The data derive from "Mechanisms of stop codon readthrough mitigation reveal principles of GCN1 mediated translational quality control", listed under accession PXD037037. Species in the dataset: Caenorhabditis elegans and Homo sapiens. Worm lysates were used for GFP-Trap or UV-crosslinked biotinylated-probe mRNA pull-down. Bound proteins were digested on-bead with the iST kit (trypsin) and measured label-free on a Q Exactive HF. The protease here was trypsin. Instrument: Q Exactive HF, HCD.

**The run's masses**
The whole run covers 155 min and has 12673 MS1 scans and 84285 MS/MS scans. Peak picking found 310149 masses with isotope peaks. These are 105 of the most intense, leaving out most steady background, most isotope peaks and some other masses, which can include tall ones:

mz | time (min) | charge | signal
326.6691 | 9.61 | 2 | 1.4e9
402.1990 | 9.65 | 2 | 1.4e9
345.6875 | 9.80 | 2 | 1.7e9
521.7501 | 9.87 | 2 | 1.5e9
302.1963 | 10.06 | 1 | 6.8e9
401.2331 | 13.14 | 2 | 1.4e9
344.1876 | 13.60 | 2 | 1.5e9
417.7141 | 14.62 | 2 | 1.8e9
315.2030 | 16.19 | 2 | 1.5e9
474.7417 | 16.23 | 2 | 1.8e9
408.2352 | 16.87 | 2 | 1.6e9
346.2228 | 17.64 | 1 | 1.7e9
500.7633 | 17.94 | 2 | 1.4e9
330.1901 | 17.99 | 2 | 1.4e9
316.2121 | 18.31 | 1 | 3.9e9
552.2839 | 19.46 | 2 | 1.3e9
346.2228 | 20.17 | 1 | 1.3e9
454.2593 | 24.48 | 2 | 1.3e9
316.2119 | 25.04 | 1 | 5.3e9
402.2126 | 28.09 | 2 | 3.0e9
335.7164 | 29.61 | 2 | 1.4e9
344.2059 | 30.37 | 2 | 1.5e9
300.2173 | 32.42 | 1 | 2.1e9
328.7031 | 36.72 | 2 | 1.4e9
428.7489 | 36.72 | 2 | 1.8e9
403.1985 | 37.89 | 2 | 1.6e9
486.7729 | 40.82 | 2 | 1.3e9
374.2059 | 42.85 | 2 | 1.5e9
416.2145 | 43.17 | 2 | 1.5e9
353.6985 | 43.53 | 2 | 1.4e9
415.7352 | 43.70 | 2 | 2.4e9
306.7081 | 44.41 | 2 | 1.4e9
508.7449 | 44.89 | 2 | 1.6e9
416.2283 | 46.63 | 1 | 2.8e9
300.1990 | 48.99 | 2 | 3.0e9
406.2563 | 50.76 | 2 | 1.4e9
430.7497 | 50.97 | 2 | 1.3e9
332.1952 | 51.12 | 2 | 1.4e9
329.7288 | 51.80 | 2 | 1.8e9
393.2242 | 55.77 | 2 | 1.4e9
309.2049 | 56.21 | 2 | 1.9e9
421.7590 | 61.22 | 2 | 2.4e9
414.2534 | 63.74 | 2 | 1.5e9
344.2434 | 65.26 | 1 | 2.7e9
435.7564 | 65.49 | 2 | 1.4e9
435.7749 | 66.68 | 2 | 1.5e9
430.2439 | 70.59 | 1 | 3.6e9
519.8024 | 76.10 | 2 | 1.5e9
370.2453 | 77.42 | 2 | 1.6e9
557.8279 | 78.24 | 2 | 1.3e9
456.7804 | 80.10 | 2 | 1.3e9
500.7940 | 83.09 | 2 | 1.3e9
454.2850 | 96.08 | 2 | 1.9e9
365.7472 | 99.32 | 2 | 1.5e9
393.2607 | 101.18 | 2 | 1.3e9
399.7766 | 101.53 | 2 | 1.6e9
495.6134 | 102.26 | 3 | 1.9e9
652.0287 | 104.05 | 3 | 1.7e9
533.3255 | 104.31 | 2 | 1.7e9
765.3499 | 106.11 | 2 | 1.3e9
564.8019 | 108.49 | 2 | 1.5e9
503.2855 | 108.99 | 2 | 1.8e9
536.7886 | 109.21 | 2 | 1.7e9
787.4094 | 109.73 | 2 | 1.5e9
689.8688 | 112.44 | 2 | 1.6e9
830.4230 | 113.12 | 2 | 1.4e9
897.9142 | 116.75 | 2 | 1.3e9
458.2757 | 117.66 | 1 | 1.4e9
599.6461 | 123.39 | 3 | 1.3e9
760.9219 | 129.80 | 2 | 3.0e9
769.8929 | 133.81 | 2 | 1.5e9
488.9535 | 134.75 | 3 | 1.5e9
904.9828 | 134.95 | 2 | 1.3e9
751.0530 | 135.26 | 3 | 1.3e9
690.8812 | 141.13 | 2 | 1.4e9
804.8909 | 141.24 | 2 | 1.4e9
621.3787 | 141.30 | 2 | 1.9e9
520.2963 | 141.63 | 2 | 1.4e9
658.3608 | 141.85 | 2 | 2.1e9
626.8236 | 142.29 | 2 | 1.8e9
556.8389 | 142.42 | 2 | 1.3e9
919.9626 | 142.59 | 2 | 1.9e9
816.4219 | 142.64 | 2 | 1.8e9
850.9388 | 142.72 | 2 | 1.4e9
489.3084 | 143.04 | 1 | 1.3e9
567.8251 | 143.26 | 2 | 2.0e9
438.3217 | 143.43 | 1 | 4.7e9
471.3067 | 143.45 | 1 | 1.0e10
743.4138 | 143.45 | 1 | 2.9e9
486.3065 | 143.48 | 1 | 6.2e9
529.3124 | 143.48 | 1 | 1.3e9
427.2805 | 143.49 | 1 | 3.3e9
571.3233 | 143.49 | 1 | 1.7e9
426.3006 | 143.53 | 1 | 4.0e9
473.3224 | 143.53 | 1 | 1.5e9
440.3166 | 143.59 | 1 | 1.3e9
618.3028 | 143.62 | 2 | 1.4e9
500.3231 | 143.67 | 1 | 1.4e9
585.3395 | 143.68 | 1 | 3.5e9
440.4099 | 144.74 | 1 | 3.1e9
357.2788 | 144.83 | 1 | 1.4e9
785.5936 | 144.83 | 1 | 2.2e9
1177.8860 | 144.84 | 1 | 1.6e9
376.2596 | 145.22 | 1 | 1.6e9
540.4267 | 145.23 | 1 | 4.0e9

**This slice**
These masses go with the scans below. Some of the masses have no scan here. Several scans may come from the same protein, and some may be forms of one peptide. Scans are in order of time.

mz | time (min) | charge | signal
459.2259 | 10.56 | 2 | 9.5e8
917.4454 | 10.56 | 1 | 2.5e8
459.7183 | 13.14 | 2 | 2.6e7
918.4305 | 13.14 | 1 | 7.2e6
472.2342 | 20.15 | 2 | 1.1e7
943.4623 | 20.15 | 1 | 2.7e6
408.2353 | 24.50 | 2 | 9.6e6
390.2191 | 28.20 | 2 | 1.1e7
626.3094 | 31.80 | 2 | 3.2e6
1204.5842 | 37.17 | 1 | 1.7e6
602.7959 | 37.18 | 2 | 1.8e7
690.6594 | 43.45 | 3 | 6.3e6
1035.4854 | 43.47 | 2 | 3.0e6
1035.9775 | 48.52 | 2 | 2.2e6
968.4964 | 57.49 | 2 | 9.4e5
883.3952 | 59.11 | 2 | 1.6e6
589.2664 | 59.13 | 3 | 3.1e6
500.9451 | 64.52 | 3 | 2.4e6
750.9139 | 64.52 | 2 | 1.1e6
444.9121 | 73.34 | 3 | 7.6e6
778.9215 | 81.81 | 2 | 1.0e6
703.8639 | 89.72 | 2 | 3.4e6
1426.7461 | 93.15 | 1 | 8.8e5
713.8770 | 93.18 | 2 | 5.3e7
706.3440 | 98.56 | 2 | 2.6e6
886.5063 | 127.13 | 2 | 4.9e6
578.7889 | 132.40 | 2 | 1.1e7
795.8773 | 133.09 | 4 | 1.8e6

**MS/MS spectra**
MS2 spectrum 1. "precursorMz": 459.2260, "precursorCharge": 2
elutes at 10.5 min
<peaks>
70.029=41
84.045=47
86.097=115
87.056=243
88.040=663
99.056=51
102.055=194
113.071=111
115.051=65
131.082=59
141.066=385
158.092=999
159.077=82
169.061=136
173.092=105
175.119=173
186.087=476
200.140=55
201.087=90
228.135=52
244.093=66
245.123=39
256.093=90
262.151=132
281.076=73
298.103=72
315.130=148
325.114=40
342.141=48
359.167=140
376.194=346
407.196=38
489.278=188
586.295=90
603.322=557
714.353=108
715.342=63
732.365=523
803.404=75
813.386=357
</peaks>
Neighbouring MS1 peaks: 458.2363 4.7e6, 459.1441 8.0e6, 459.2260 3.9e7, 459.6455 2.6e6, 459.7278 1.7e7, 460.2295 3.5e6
Suggested sequence: NAENINSR, high, 99%
From: Large ribosomal subunit protein eL30 (rpl-30, Q9XWS4)
Marked peaks:
175.119 y1
262.151 y2
376.194 y3
489.278 y4
603.322 y5
732.365 y6
803.404 y7
186.087 b2
315.130 b3
245.123 y2-NH3
359.167 y3-NH3
586.295 y5-NH3
714.353 y6-H2O
715.342 y6-NH3
169.061 b2-NH3
298.103 b3-NH3
87.056 a1
158.092 a2
173.092 int(AE-CO)
200.140 int(NI-CO)
201.087 int(AE)
228.135 int(NI)
244.093 int(EN)
84.045 imm. E-H2O
86.097 imm. L/I
102.055 imm. E

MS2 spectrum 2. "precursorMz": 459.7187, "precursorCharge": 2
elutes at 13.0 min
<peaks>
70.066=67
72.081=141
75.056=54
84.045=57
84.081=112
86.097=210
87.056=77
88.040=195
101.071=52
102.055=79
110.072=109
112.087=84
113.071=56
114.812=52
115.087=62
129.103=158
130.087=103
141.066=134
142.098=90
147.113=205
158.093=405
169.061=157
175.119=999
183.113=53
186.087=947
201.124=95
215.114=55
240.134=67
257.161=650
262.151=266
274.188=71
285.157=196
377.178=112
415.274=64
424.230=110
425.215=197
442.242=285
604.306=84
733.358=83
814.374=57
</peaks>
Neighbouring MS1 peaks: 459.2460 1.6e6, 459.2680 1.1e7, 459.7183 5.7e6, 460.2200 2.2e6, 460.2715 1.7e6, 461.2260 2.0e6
Against scan 1, this peptide measures about 0.99 Da heavier. Recurring here: that scan's b2, y1 and y2. Moved by the same mass: scan 1's y3 to 377.178, y5 to 604.306.
Suggested sequence: NAENIN[Deamidated]SR, fairly high, 95%; else NAEN[Deamidated]INSR, very low, 5%
Too few site-determining ions to place the modification firmly.
From: Large ribosomal subunit protein eL30 (rpl-30, Q9XWS4)
Marked peaks under the best match:
175.119 y1
262.151 y2
377.178 y3
604.306 y5
186.087 b2
169.061 b2-NH3
87.056 a1
158.093 a2
84.045 imm. E-H2O
86.097 imm. L/I
102.055 imm. E
112.087 imm. R-NH3

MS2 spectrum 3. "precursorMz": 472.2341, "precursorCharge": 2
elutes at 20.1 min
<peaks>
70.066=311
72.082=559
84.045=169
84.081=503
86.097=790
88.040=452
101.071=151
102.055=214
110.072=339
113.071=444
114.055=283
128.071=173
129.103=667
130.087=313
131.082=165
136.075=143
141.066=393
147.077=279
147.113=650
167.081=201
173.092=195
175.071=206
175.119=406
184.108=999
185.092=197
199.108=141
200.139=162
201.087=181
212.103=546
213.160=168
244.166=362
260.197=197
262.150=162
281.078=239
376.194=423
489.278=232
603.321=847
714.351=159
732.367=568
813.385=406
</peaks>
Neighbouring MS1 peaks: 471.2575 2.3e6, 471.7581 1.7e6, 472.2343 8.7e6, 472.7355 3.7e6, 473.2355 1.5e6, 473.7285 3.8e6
Relative to scan 1, the neutral mass is about 26.02 Da heavier. The peaks in common include that scan's y1, y2, y3, y4, y5 and y6. Moved by the same mass: that scan's b2 to 212.103.
Suggested sequence: [Delta:H(2)C(2)]-NAENINSR, fairly high, 85%; else something unlisted, very low, 15%
From: Large ribosomal subunit protein eL30 (rpl-30, Q9XWS4)
Marked peaks:
175.119 y1
262.150 y2
376.194 y3
489.278 y4
603.321 y5
732.367 y6
141.066 b1
212.103 b2
714.351 y6-H2O
113.071 a1
184.108 a2
173.092 int(AE-CO)
201.087 int(AE)
84.045 imm. E-H2O
86.097 imm. L/I
102.055 imm. E

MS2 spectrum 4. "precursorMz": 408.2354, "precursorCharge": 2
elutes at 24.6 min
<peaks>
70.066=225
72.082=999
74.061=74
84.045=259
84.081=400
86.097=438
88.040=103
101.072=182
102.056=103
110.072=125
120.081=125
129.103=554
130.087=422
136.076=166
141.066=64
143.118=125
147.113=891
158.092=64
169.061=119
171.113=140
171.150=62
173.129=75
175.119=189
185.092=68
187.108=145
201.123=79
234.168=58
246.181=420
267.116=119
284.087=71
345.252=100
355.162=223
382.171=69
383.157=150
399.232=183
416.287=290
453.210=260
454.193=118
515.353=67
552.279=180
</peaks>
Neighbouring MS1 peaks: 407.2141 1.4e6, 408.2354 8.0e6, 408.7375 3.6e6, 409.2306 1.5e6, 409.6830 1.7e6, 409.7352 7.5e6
Suggested sequence: QGDVAVVK, high, 99%
From: Trifunctional enzyme subunit alpha, mitochondrial (ech-1.2, Q9GYT0)
Marked peaks:
147.113 y1
246.181 y2
345.252 y3
416.287 y4
515.353 y5
129.103 y1-H2O
130.087 y1-NH3
169.061 b2-NH3
284.087 b3-NH3
382.171 b4-H2O
383.157 b4-NH3
453.210 b5-H2O
454.193 b5-NH3
552.279 b6-H2O
101.072 a1
158.092 a2
399.232 precursor-H2O++
143.118 int(VA-CO)
171.113 int(VA)
72.082 imm. V
84.045 imm. Q-NH3
84.081 imm. K-NH3
88.040 imm. D

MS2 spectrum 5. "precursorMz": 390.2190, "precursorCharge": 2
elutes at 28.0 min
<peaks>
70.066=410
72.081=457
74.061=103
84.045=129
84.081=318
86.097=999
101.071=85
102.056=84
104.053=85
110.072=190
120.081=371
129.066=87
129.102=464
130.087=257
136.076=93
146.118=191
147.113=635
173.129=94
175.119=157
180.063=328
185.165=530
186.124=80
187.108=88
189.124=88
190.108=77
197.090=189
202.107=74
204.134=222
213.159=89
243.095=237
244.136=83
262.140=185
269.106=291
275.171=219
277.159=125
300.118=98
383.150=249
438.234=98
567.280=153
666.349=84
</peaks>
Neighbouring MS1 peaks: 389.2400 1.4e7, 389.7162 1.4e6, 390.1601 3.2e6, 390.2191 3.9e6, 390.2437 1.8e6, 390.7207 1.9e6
Suggested sequence: LVEYAGK, high, 98%
From: Up-regulated in Daf-2 domain-containing protein (pud-4, M1ZJ62)
Marked peaks:
147.113 y1
204.134 y2
275.171 y3
438.234 y4
567.280 y5
666.349 y6
213.159 b2
129.102 y1-H2O
130.087 y1-NH3
186.124 y2-H2O
187.108 y2-NH3
185.165 a2
101.071 int(AG-CO)
129.066 int(AG)
72.081 imm. V
84.045 imm. E-H2O
84.081 imm. K-NH3
86.097 imm. L/I
102.056 imm. E
136.076 imm. Y

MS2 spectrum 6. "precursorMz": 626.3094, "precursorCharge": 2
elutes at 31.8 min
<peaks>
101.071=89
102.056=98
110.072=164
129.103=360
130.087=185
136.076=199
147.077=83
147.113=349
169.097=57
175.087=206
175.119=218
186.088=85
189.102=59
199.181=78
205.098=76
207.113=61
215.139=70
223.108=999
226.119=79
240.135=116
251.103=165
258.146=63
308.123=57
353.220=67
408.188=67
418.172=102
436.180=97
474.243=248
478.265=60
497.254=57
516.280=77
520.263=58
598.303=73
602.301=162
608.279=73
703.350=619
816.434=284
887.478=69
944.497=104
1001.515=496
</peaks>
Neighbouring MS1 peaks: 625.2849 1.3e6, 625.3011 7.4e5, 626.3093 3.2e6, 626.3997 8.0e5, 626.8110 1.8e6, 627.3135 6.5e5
Suggested sequence: SYGGAITQGGGQR, high, 99%
From: Heterogeneous nuclear ribonucleoprotein K homolog (hrpk-1, P91277)
Marked peaks:
175.119 y1
474.243 y5
602.301 y6
703.350 y7
816.434 y8
887.478 y9
944.497 y10
1001.515 y11
251.103 b2
308.123 b3
436.180 b5
418.172 b5-H2O
223.108 a2
408.188 a5
186.088 int(QG)
215.139 int(IT)
101.071 imm. Q
136.076 imm. Y

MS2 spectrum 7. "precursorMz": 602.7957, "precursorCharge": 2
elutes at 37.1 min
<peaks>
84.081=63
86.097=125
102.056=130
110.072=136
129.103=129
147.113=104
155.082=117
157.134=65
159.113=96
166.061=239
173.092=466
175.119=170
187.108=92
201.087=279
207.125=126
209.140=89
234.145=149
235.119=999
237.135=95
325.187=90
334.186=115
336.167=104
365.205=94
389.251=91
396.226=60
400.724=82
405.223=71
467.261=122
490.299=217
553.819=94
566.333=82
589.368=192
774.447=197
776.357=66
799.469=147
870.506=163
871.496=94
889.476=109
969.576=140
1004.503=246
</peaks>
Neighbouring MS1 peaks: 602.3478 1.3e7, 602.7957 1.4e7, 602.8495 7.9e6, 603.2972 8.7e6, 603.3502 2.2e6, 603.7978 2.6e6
Suggested sequence: AEDDGQVTTIR, high, 99%
From: Up-regulated in Daf-2 domain-containing protein (pud-4, M1ZJ62)
Marked peaks:
175.119 y1
389.251 y3
490.299 y4
589.368 y5
774.447 y7
889.476 y8
1004.503 y9
201.087 b2
173.092 a2
86.097 imm. L/I
102.056 imm. E

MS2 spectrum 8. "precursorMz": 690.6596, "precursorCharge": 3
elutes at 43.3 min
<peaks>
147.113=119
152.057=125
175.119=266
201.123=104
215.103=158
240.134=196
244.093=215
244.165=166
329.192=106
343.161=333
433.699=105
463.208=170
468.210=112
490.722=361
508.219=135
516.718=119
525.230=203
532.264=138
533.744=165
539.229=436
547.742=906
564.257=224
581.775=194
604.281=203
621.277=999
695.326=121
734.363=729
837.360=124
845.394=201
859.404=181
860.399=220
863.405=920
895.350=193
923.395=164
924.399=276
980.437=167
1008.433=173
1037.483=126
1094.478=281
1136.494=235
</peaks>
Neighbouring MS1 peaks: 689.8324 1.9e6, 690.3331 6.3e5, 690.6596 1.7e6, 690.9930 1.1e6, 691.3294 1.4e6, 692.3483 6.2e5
Suggested sequence: TGVHHYNGNNIELGTAC[Carbamidomethyl]GR, high, 99%
From: Large ribosomal subunit protein eL30 (rpl-30, Q9XWS4)
Marked peaks:
175.119 y1
463.208 y4
564.257 y5
621.277 y6
734.363 y7
863.405 y8
532.264 b5
695.326 b6
433.699 b8++
980.437 b9
490.722 b9++
1094.478 b10
547.742 b10++
604.281 b11++
845.394 y8-H2O
240.134 b3-H2O
539.229 b10-NH3++

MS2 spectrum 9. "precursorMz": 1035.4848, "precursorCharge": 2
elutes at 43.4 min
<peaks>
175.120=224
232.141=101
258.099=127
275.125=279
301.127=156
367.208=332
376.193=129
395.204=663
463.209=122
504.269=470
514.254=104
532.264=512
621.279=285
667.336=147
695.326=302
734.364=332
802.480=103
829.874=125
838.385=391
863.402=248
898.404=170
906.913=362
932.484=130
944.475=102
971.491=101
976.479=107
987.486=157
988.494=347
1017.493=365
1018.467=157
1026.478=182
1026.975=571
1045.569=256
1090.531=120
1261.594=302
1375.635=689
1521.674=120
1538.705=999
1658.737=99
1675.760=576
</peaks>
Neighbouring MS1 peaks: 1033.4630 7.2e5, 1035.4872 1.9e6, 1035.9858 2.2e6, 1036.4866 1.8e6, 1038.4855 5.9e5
The same neutral mass as scan 8, in a different charge state and at about the same time. The peaks in common include that scan's b5, b6, y1, y4, y6, y7 and y8.
Suggested sequence: TGVHHYNGNNIELGTAC[Carbamidomethyl]GR, high, 99%
From: Large ribosomal subunit protein eL30 (rpl-30, Q9XWS4)
Marked peaks:
175.120 y1
232.141 y2
463.209 y4
621.279 y6
734.364 y7
863.402 y8
976.479 y9
1090.531 y10
1261.594 y12
1375.635 y13
1538.705 y14
1675.760 y15
838.385 y15++
906.913 y16++
395.204 b4
532.264 b5
695.326 b6
1521.674 y14-NH3
1658.737 y15-NH3
829.874 y15-NH3++
898.404 y16-NH3++
514.254 b5-H2O
367.208 a4
504.269 a5
1026.478 precursor-H2O++
1026.975 precursor-NH3++
275.125 int(HH)
301.127 int(HY)

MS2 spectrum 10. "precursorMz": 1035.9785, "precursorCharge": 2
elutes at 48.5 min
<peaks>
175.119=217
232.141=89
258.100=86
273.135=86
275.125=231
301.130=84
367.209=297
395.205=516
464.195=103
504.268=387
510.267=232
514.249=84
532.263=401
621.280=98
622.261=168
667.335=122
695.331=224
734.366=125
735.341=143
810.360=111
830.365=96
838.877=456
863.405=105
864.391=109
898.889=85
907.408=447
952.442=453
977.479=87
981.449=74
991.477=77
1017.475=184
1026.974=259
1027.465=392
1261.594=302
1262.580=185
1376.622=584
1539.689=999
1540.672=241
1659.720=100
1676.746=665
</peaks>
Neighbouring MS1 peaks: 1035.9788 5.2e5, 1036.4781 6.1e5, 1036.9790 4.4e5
Compared with scan 8, the neutral mass is about 0.99 Da heavier. Recurring here: scan 8's b5, b6, y1, y6, y7 and y8.
Suggested sequence: TGVHHYN[Deamidated]GNNIELGTAC[Carbamidomethyl]GR, medium, 75%; else something unlisted, very low, 25%
From: Large ribosomal subunit protein eL30 (rpl-30, Q9XWS4), if the peptide is right
Marked peaks:
175.119 y1
232.141 y2
621.280 y6
734.366 y7
863.405 y8
1261.594 y12
1376.622 y13
1539.689 y14
1676.746 y15
838.877 y15++
907.408 y16++
395.205 b4
532.263 b5
695.331 b6
810.360 b7
1659.720 y15-NH3
830.365 y15-NH3++
898.889 y16-NH3++
514.249 b5-H2O
367.209 a4
504.268 a5
667.335 a6
1026.974 precursor-H2O++
1027.465 precursor-NH3++
273.135 int(HY-CO)
275.125 int(HH)
301.130 int(HY)

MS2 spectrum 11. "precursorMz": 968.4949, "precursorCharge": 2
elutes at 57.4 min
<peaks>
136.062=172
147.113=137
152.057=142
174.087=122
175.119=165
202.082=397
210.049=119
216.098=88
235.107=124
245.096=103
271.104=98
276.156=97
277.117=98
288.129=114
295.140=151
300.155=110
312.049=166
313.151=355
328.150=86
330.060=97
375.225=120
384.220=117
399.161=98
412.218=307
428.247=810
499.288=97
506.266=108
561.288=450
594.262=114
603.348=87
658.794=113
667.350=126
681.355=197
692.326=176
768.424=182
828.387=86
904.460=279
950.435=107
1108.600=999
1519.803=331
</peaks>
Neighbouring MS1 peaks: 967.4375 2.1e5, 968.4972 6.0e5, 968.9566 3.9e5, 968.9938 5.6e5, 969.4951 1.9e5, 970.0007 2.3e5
Suggested sequence: NSSQPSQVPAATPTAAPPSK, fairly high, 90%
From: Protein-tyrosine phosphatase (CELE_F47B3.1, O01555)
Marked peaks:
147.113 y1
428.247 y4
499.288 y5
768.424 y8
1108.600 y12
1519.803 y16
202.082 b2
828.387 b8
271.104 b3-H2O
399.161 b4-H2O
174.087 a2
216.098 int(SQ)
295.140 int(SQP-H2O)
300.155 int(TPT)
313.151 int(SQP)
412.218 int(PSQV)

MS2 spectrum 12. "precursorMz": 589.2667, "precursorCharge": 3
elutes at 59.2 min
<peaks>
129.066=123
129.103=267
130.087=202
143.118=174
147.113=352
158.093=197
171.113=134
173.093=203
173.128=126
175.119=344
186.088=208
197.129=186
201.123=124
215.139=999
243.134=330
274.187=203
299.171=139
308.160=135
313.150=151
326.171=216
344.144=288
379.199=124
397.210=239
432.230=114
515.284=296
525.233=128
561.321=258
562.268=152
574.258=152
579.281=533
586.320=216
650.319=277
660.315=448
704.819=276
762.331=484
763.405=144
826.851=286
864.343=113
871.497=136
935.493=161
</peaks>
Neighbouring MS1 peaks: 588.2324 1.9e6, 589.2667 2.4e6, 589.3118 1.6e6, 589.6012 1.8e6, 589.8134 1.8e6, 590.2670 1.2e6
Suggested sequence: LEDNFSERDPC[Carbamidomethyl]EVR, high, 99%
From: Heterogeneous nuclear ribonucleoprotein K homolog (hrpk-1, P91277)
Marked peaks:
175.119 y1
274.187 y2
660.315 y5
574.258 y9++
704.819 y11++
762.331 y12++
826.851 y13++
243.134 b2
158.093 y1-NH3
215.139 a2
Apparently also in the isolation window: EITALAPSTM[Oxidation]K [z=2] - y1 147.113, y5 579.281, y6 650.319, y7 763.405, y9 935.493

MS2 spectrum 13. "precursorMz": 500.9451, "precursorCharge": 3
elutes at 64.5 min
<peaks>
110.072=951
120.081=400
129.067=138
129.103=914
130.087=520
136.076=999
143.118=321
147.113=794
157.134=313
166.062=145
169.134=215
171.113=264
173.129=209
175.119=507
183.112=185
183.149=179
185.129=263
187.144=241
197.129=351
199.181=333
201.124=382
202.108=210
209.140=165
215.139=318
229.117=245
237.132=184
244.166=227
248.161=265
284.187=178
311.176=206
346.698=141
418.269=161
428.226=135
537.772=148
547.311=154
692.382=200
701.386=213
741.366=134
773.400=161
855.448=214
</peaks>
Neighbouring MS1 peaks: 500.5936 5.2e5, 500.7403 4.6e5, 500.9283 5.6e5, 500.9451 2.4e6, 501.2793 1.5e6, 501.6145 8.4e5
Suggested sequence: VHRVEAYVEGLTK, high, 99%
From: UDP-glucuronosyltransferase (ugt-62, Q21603)
Marked peaks:
147.113 y1
248.161 y2
418.269 y4
547.311 y5
701.386 y12++
237.132 b2
311.176 b5++
692.382 b6
346.698 b6++
855.448 b7
428.226 b7++
129.103 y1-H2O
130.087 y1-NH3
201.124 y4-NH3++
209.140 a2
143.118 int(GL-CO)
171.113 int(GL)
187.144 int(LT-CO)
197.129 int(LT-H2O)
215.139 int(LT)
229.117 int(VE)
110.072 imm. H
136.076 imm. Y

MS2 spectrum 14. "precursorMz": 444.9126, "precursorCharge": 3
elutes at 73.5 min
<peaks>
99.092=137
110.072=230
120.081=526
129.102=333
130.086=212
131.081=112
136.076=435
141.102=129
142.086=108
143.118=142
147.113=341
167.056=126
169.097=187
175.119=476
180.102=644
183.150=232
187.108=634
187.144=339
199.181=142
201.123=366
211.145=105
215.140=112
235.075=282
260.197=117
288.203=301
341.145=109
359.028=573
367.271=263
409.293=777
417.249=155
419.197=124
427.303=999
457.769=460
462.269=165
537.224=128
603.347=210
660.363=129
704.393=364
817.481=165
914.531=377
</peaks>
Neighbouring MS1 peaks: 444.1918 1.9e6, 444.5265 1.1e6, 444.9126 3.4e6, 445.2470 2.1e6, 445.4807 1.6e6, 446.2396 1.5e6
Suggested sequence: SLWEITVESLR, high, 98%
From: Helicase POLQ-like (HELQ, Q8TDG4, Homo sapiens)
Marked peaks:
175.119 y1
288.203 y2
603.347 y5
704.393 y6
817.481 y7
201.123 b2

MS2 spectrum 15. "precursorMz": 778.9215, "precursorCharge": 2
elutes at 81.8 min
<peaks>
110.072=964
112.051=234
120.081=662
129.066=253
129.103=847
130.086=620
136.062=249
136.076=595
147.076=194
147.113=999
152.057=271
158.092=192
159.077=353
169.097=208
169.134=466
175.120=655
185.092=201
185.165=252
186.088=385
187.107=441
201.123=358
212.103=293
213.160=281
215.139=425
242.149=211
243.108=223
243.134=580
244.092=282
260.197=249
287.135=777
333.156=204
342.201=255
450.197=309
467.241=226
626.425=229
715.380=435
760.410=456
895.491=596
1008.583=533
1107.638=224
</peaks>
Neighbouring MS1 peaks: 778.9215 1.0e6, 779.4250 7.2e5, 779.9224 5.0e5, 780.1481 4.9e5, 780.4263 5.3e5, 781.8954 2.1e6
Suggested sequence: TGQYVLGYK[Carboxymethyl]QTLK, medium, 70%; else something unlisted, very low, 30%
From: Large ribosomal subunit protein eL30 (rpl-30, Q9XWS4), if the peptide is right
Marked peaks:
147.113 y1
260.197 y2
895.491 y7
1008.583 y8
1107.638 y9
159.077 b2
287.135 b3
450.197 b4
129.103 y1-H2O
130.086 y1-NH3
136.076 imm. Y

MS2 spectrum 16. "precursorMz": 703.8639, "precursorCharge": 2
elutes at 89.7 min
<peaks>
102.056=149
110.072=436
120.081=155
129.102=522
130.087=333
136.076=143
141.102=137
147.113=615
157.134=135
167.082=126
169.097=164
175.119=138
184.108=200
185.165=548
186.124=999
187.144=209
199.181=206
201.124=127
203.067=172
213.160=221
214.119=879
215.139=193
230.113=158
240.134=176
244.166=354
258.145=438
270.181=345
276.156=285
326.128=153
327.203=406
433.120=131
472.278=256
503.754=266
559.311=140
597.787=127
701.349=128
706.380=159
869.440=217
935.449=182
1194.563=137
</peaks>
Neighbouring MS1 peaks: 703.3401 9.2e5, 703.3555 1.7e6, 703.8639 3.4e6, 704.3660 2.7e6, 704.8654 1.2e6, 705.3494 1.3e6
Suggested sequence: VIGMHYFSPVEK, high, 99%
From: Trifunctional enzyme subunit alpha, mitochondrial (ech-1.2, Q9GYT0)
Marked peaks:
147.113 y1
276.156 y2
472.278 y4
559.311 y5
706.380 y6
869.440 y7
503.754 y8++
1194.563 y10
597.787 y10++
213.160 b2
270.181 b3
701.349 b6
935.449 b8
129.102 y1-H2O
130.087 y1-NH3
258.145 y2-H2O
185.165 a2
326.128 int(GMH)
102.056 imm. E
110.072 imm. H
120.081 imm. F
136.076 imm. Y

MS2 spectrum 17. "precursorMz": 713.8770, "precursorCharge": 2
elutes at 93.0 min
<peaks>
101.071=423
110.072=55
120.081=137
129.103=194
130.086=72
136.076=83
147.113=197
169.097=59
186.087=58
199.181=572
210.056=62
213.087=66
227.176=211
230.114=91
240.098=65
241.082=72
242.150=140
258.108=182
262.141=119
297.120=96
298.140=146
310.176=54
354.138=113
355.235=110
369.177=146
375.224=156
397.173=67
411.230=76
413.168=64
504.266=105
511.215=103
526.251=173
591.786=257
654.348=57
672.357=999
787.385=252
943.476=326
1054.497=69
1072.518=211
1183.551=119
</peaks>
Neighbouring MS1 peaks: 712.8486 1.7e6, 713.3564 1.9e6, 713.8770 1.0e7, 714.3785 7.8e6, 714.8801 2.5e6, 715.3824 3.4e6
Suggested sequence: LLQEGVDPAELDK, high, 99%
From: Trifunctional enzyme subunit alpha, mitochondrial (ech-1.2, Q9GYT0)
Marked peaks:
147.113 y1
262.141 y2
375.224 y3
504.266 y4
672.357 y6
787.385 y7
943.476 y9
1072.518 y10
227.176 b2
355.235 b3
129.103 y1-H2O
130.086 y1-NH3
654.348 y6-H2O
1183.551 y11-NH3
591.786 y11-H2O++
199.181 a2
169.097 int(PA)
213.087 int(DP)
230.114 int(QE-CO)
240.098 int(QE-H2O)
242.150 int(LQ)
258.108 int(QE)
298.140 int(PAE)
369.177 int(GVDP)
413.168 int(DPAE)
526.251 int(PAELD)
101.071 imm. Q

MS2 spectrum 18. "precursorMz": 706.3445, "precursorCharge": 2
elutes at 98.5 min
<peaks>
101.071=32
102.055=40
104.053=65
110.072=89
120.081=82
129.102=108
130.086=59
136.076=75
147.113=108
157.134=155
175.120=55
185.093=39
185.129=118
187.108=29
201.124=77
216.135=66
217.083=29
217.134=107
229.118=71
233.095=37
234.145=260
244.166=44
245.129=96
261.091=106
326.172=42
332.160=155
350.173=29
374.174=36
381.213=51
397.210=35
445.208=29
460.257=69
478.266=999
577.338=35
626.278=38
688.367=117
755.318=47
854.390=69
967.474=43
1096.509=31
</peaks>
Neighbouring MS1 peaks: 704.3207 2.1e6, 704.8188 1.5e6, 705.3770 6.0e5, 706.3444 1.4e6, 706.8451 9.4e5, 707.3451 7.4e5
Suggested sequence: AIMEIVENDSYK, fairly high, 95%
From: UDP-glucuronosyltransferase (ugt-62, Q21603)
Marked peaks:
147.113 y1
397.210 y3
626.278 y5
755.318 y6
854.390 y7
967.474 y8
1096.509 y9
185.129 b2
445.208 b4
129.102 y1-H2O
130.086 y1-NH3
157.134 a2
374.174 int(IME)
102.055 imm. E
104.053 imm. M
136.076 imm. Y

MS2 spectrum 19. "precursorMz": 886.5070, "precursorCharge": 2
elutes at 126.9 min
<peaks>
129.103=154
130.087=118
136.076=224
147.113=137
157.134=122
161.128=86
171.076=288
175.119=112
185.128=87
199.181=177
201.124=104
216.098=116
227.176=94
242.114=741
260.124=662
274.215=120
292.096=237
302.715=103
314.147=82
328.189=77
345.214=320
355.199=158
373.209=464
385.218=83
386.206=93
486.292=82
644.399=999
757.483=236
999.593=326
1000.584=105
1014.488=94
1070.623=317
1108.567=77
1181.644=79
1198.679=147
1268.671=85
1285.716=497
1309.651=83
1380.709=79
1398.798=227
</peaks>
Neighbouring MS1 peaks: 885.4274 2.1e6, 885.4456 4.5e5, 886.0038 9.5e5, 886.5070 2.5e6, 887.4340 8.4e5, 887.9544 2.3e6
Suggested sequence: no peptide assigned

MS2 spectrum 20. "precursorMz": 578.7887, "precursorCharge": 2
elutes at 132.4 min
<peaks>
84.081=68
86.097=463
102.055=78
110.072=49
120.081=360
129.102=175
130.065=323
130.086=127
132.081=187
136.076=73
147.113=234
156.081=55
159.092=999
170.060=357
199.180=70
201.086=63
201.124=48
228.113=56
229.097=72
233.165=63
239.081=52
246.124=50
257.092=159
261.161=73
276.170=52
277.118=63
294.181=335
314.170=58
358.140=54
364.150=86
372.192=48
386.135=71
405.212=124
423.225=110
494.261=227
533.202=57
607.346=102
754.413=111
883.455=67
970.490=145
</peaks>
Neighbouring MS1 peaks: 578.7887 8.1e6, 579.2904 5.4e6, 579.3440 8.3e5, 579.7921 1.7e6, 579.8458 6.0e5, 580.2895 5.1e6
Suggested sequence: WSEFLAEFK, high, 99%
From: UDP-glucuronosyltransferase (ugt-62, Q21603)
Marked peaks:
147.113 y1
294.181 y2
423.225 y3
494.261 y4
607.346 y5
754.413 y6
883.455 y7
970.490 y8
129.102 y1-H2O
130.086 y1-NH3
276.170 y2-H2O
405.212 y3-H2O
246.124 a2
201.086 int(AE)
233.165 int(FL-CO)
261.161 int(FL)
277.118 int(EF)
314.170 int(LAE)
364.150 int(SEF)
84.081 imm. K-NH3
86.097 imm. L/I
102.055 imm. E
120.081 imm. F
159.092 imm. W

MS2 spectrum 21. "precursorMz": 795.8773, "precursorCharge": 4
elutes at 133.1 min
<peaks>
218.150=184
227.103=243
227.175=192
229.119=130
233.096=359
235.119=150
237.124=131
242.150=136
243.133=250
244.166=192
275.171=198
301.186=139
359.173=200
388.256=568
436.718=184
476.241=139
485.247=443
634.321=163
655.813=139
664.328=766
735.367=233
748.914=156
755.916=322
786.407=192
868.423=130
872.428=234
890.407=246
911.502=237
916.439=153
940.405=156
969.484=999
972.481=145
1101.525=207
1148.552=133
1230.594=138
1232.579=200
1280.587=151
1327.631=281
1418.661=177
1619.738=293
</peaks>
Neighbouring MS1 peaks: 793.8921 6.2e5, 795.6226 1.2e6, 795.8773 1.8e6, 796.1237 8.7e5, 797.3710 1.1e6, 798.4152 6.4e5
Suggested sequence: MTSNGETQIFRDELNDPNFPHTMDLGAK picked at isotope +2, medium, 75%; else MTSN[Deamidated]GETQIFRDELNDPNFPHTMDLGAK picked at isotope +1, very low, 10%; else something unlisted, very low, 15%
Deamidation and a 13C precursor both add about 1 Da.
From: UDP-glucuronosyltransferase (ugt-62, Q21603)
Marked peaks under the best match:
218.150 y2
275.171 y3
388.256 y4
634.321 y6
735.367 y7
872.428 y8
436.718 y8++
969.484 y9
485.247 y9++
1230.594 y11
1327.631 y12
664.328 y12++
233.096 b2
476.241 y9-H2O++
655.813 y12-NH3++
229.119 int(DL)
235.119 int(PH)
242.150 int(QI)
243.133 int(EL)
359.173 int(PNF)

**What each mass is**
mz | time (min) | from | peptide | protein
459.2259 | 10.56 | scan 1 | NAENINSR | rpl-30
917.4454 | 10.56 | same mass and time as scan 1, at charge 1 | NAENINSR | rpl-30
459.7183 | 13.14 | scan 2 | NAENIN[Deamidated]SR (site uncertain) | rpl-30
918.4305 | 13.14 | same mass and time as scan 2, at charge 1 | NAENIN[Deamidated]SR (site uncertain) | rpl-30
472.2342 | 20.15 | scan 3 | [Delta:H(2)C(2)]-NAENINSR | rpl-30
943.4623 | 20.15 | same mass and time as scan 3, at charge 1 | [Delta:H(2)C(2)]-NAENINSR | rpl-30
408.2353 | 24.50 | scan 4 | QGDVAVVK | ech-1.2
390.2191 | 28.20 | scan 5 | LVEYAGK | pud-4
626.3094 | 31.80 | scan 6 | SYGGAITQGGGQR | hrpk-1
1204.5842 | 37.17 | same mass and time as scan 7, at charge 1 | AEDDGQVTTIR | pud-4
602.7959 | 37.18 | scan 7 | AEDDGQVTTIR | pud-4
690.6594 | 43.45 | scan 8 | TGVHHYNGNNIELGTAC[Carbamidomethyl]GR | rpl-30
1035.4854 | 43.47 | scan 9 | TGVHHYNGNNIELGTAC[Carbamidomethyl]GR | rpl-30
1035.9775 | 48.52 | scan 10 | TGVHHYN[Deamidated]GNNIELGTAC[Carbamidomethyl]GR (uncertain) | rpl-30, if the peptide is right
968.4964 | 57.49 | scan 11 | NSSQPSQVPAATPTAAPPSK | Protein-tyrosine phosphatase (O01555)
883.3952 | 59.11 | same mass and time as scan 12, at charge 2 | LEDNFSERDPC[Carbamidomethyl]EVR | hrpk-1
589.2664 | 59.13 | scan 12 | LEDNFSERDPC[Carbamidomethyl]EVR | hrpk-1
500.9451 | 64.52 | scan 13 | VHRVEAYVEGLTK | ugt-62
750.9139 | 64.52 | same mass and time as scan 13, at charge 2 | VHRVEAYVEGLTK | ugt-62
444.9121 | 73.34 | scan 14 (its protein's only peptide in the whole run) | SLWEITVESLR | HELQ (rests on one peptide)
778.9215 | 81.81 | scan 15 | TGQYVLGYK[Carboxymethyl]QTLK (uncertain) | rpl-30, if the peptide is right
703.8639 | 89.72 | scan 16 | VIGMHYFSPVEK | ech-1.2
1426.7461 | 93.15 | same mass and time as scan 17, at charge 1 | LLQEGVDPAELDK | ech-1.2
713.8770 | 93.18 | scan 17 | LLQEGVDPAELDK | ech-1.2
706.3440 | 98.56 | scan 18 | AIMEIVENDSYK | ugt-62
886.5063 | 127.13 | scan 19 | unknown | -
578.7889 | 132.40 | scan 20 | WSEFLAEFK | ugt-62
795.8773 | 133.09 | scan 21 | MTSNGETQIFRDELNDPNFPHTMDLGAK picked at isotope +2 (uncertain) | ugt-62

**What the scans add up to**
- Scans 1, 2, 3, 8 and 9: 2 peptides of Large ribosomal subunit protein eL30 (rpl-30, Q9XWS4). These scans cover residues 12-19 and 71-89 of its 115 residues. Scans 10 and 15 may belong here too.
- Scans 4, 16 and 17: 3 peptides of Trifunctional enzyme subunit alpha, mitochondrial (ech-1.2, Q9GYT0). These scans cover residues 64-71, 511-522 and 578-590 of its 781 residues.
- Scans 5 and 7: 2 peptides of Up-regulated in Daf-2 domain-containing protein (pud-4, M1ZJ62). These scans cover residues 82-88 and 123-133 of its 162 residues.
- Scans 6 and 12: 2 peptides of Heterogeneous nuclear ribonucleoprotein K homolog (hrpk-1, P91277). These scans cover residues 115-128 and 252-264 of its 397 residues.
- Scans 13, 18, 20 and 21: 4 peptides of UDP-glucuronosyltransferase (ugt-62, Q21603). These scans cover residues 71-83, 221-248, 428-439 and 463-471 of its 531 residues.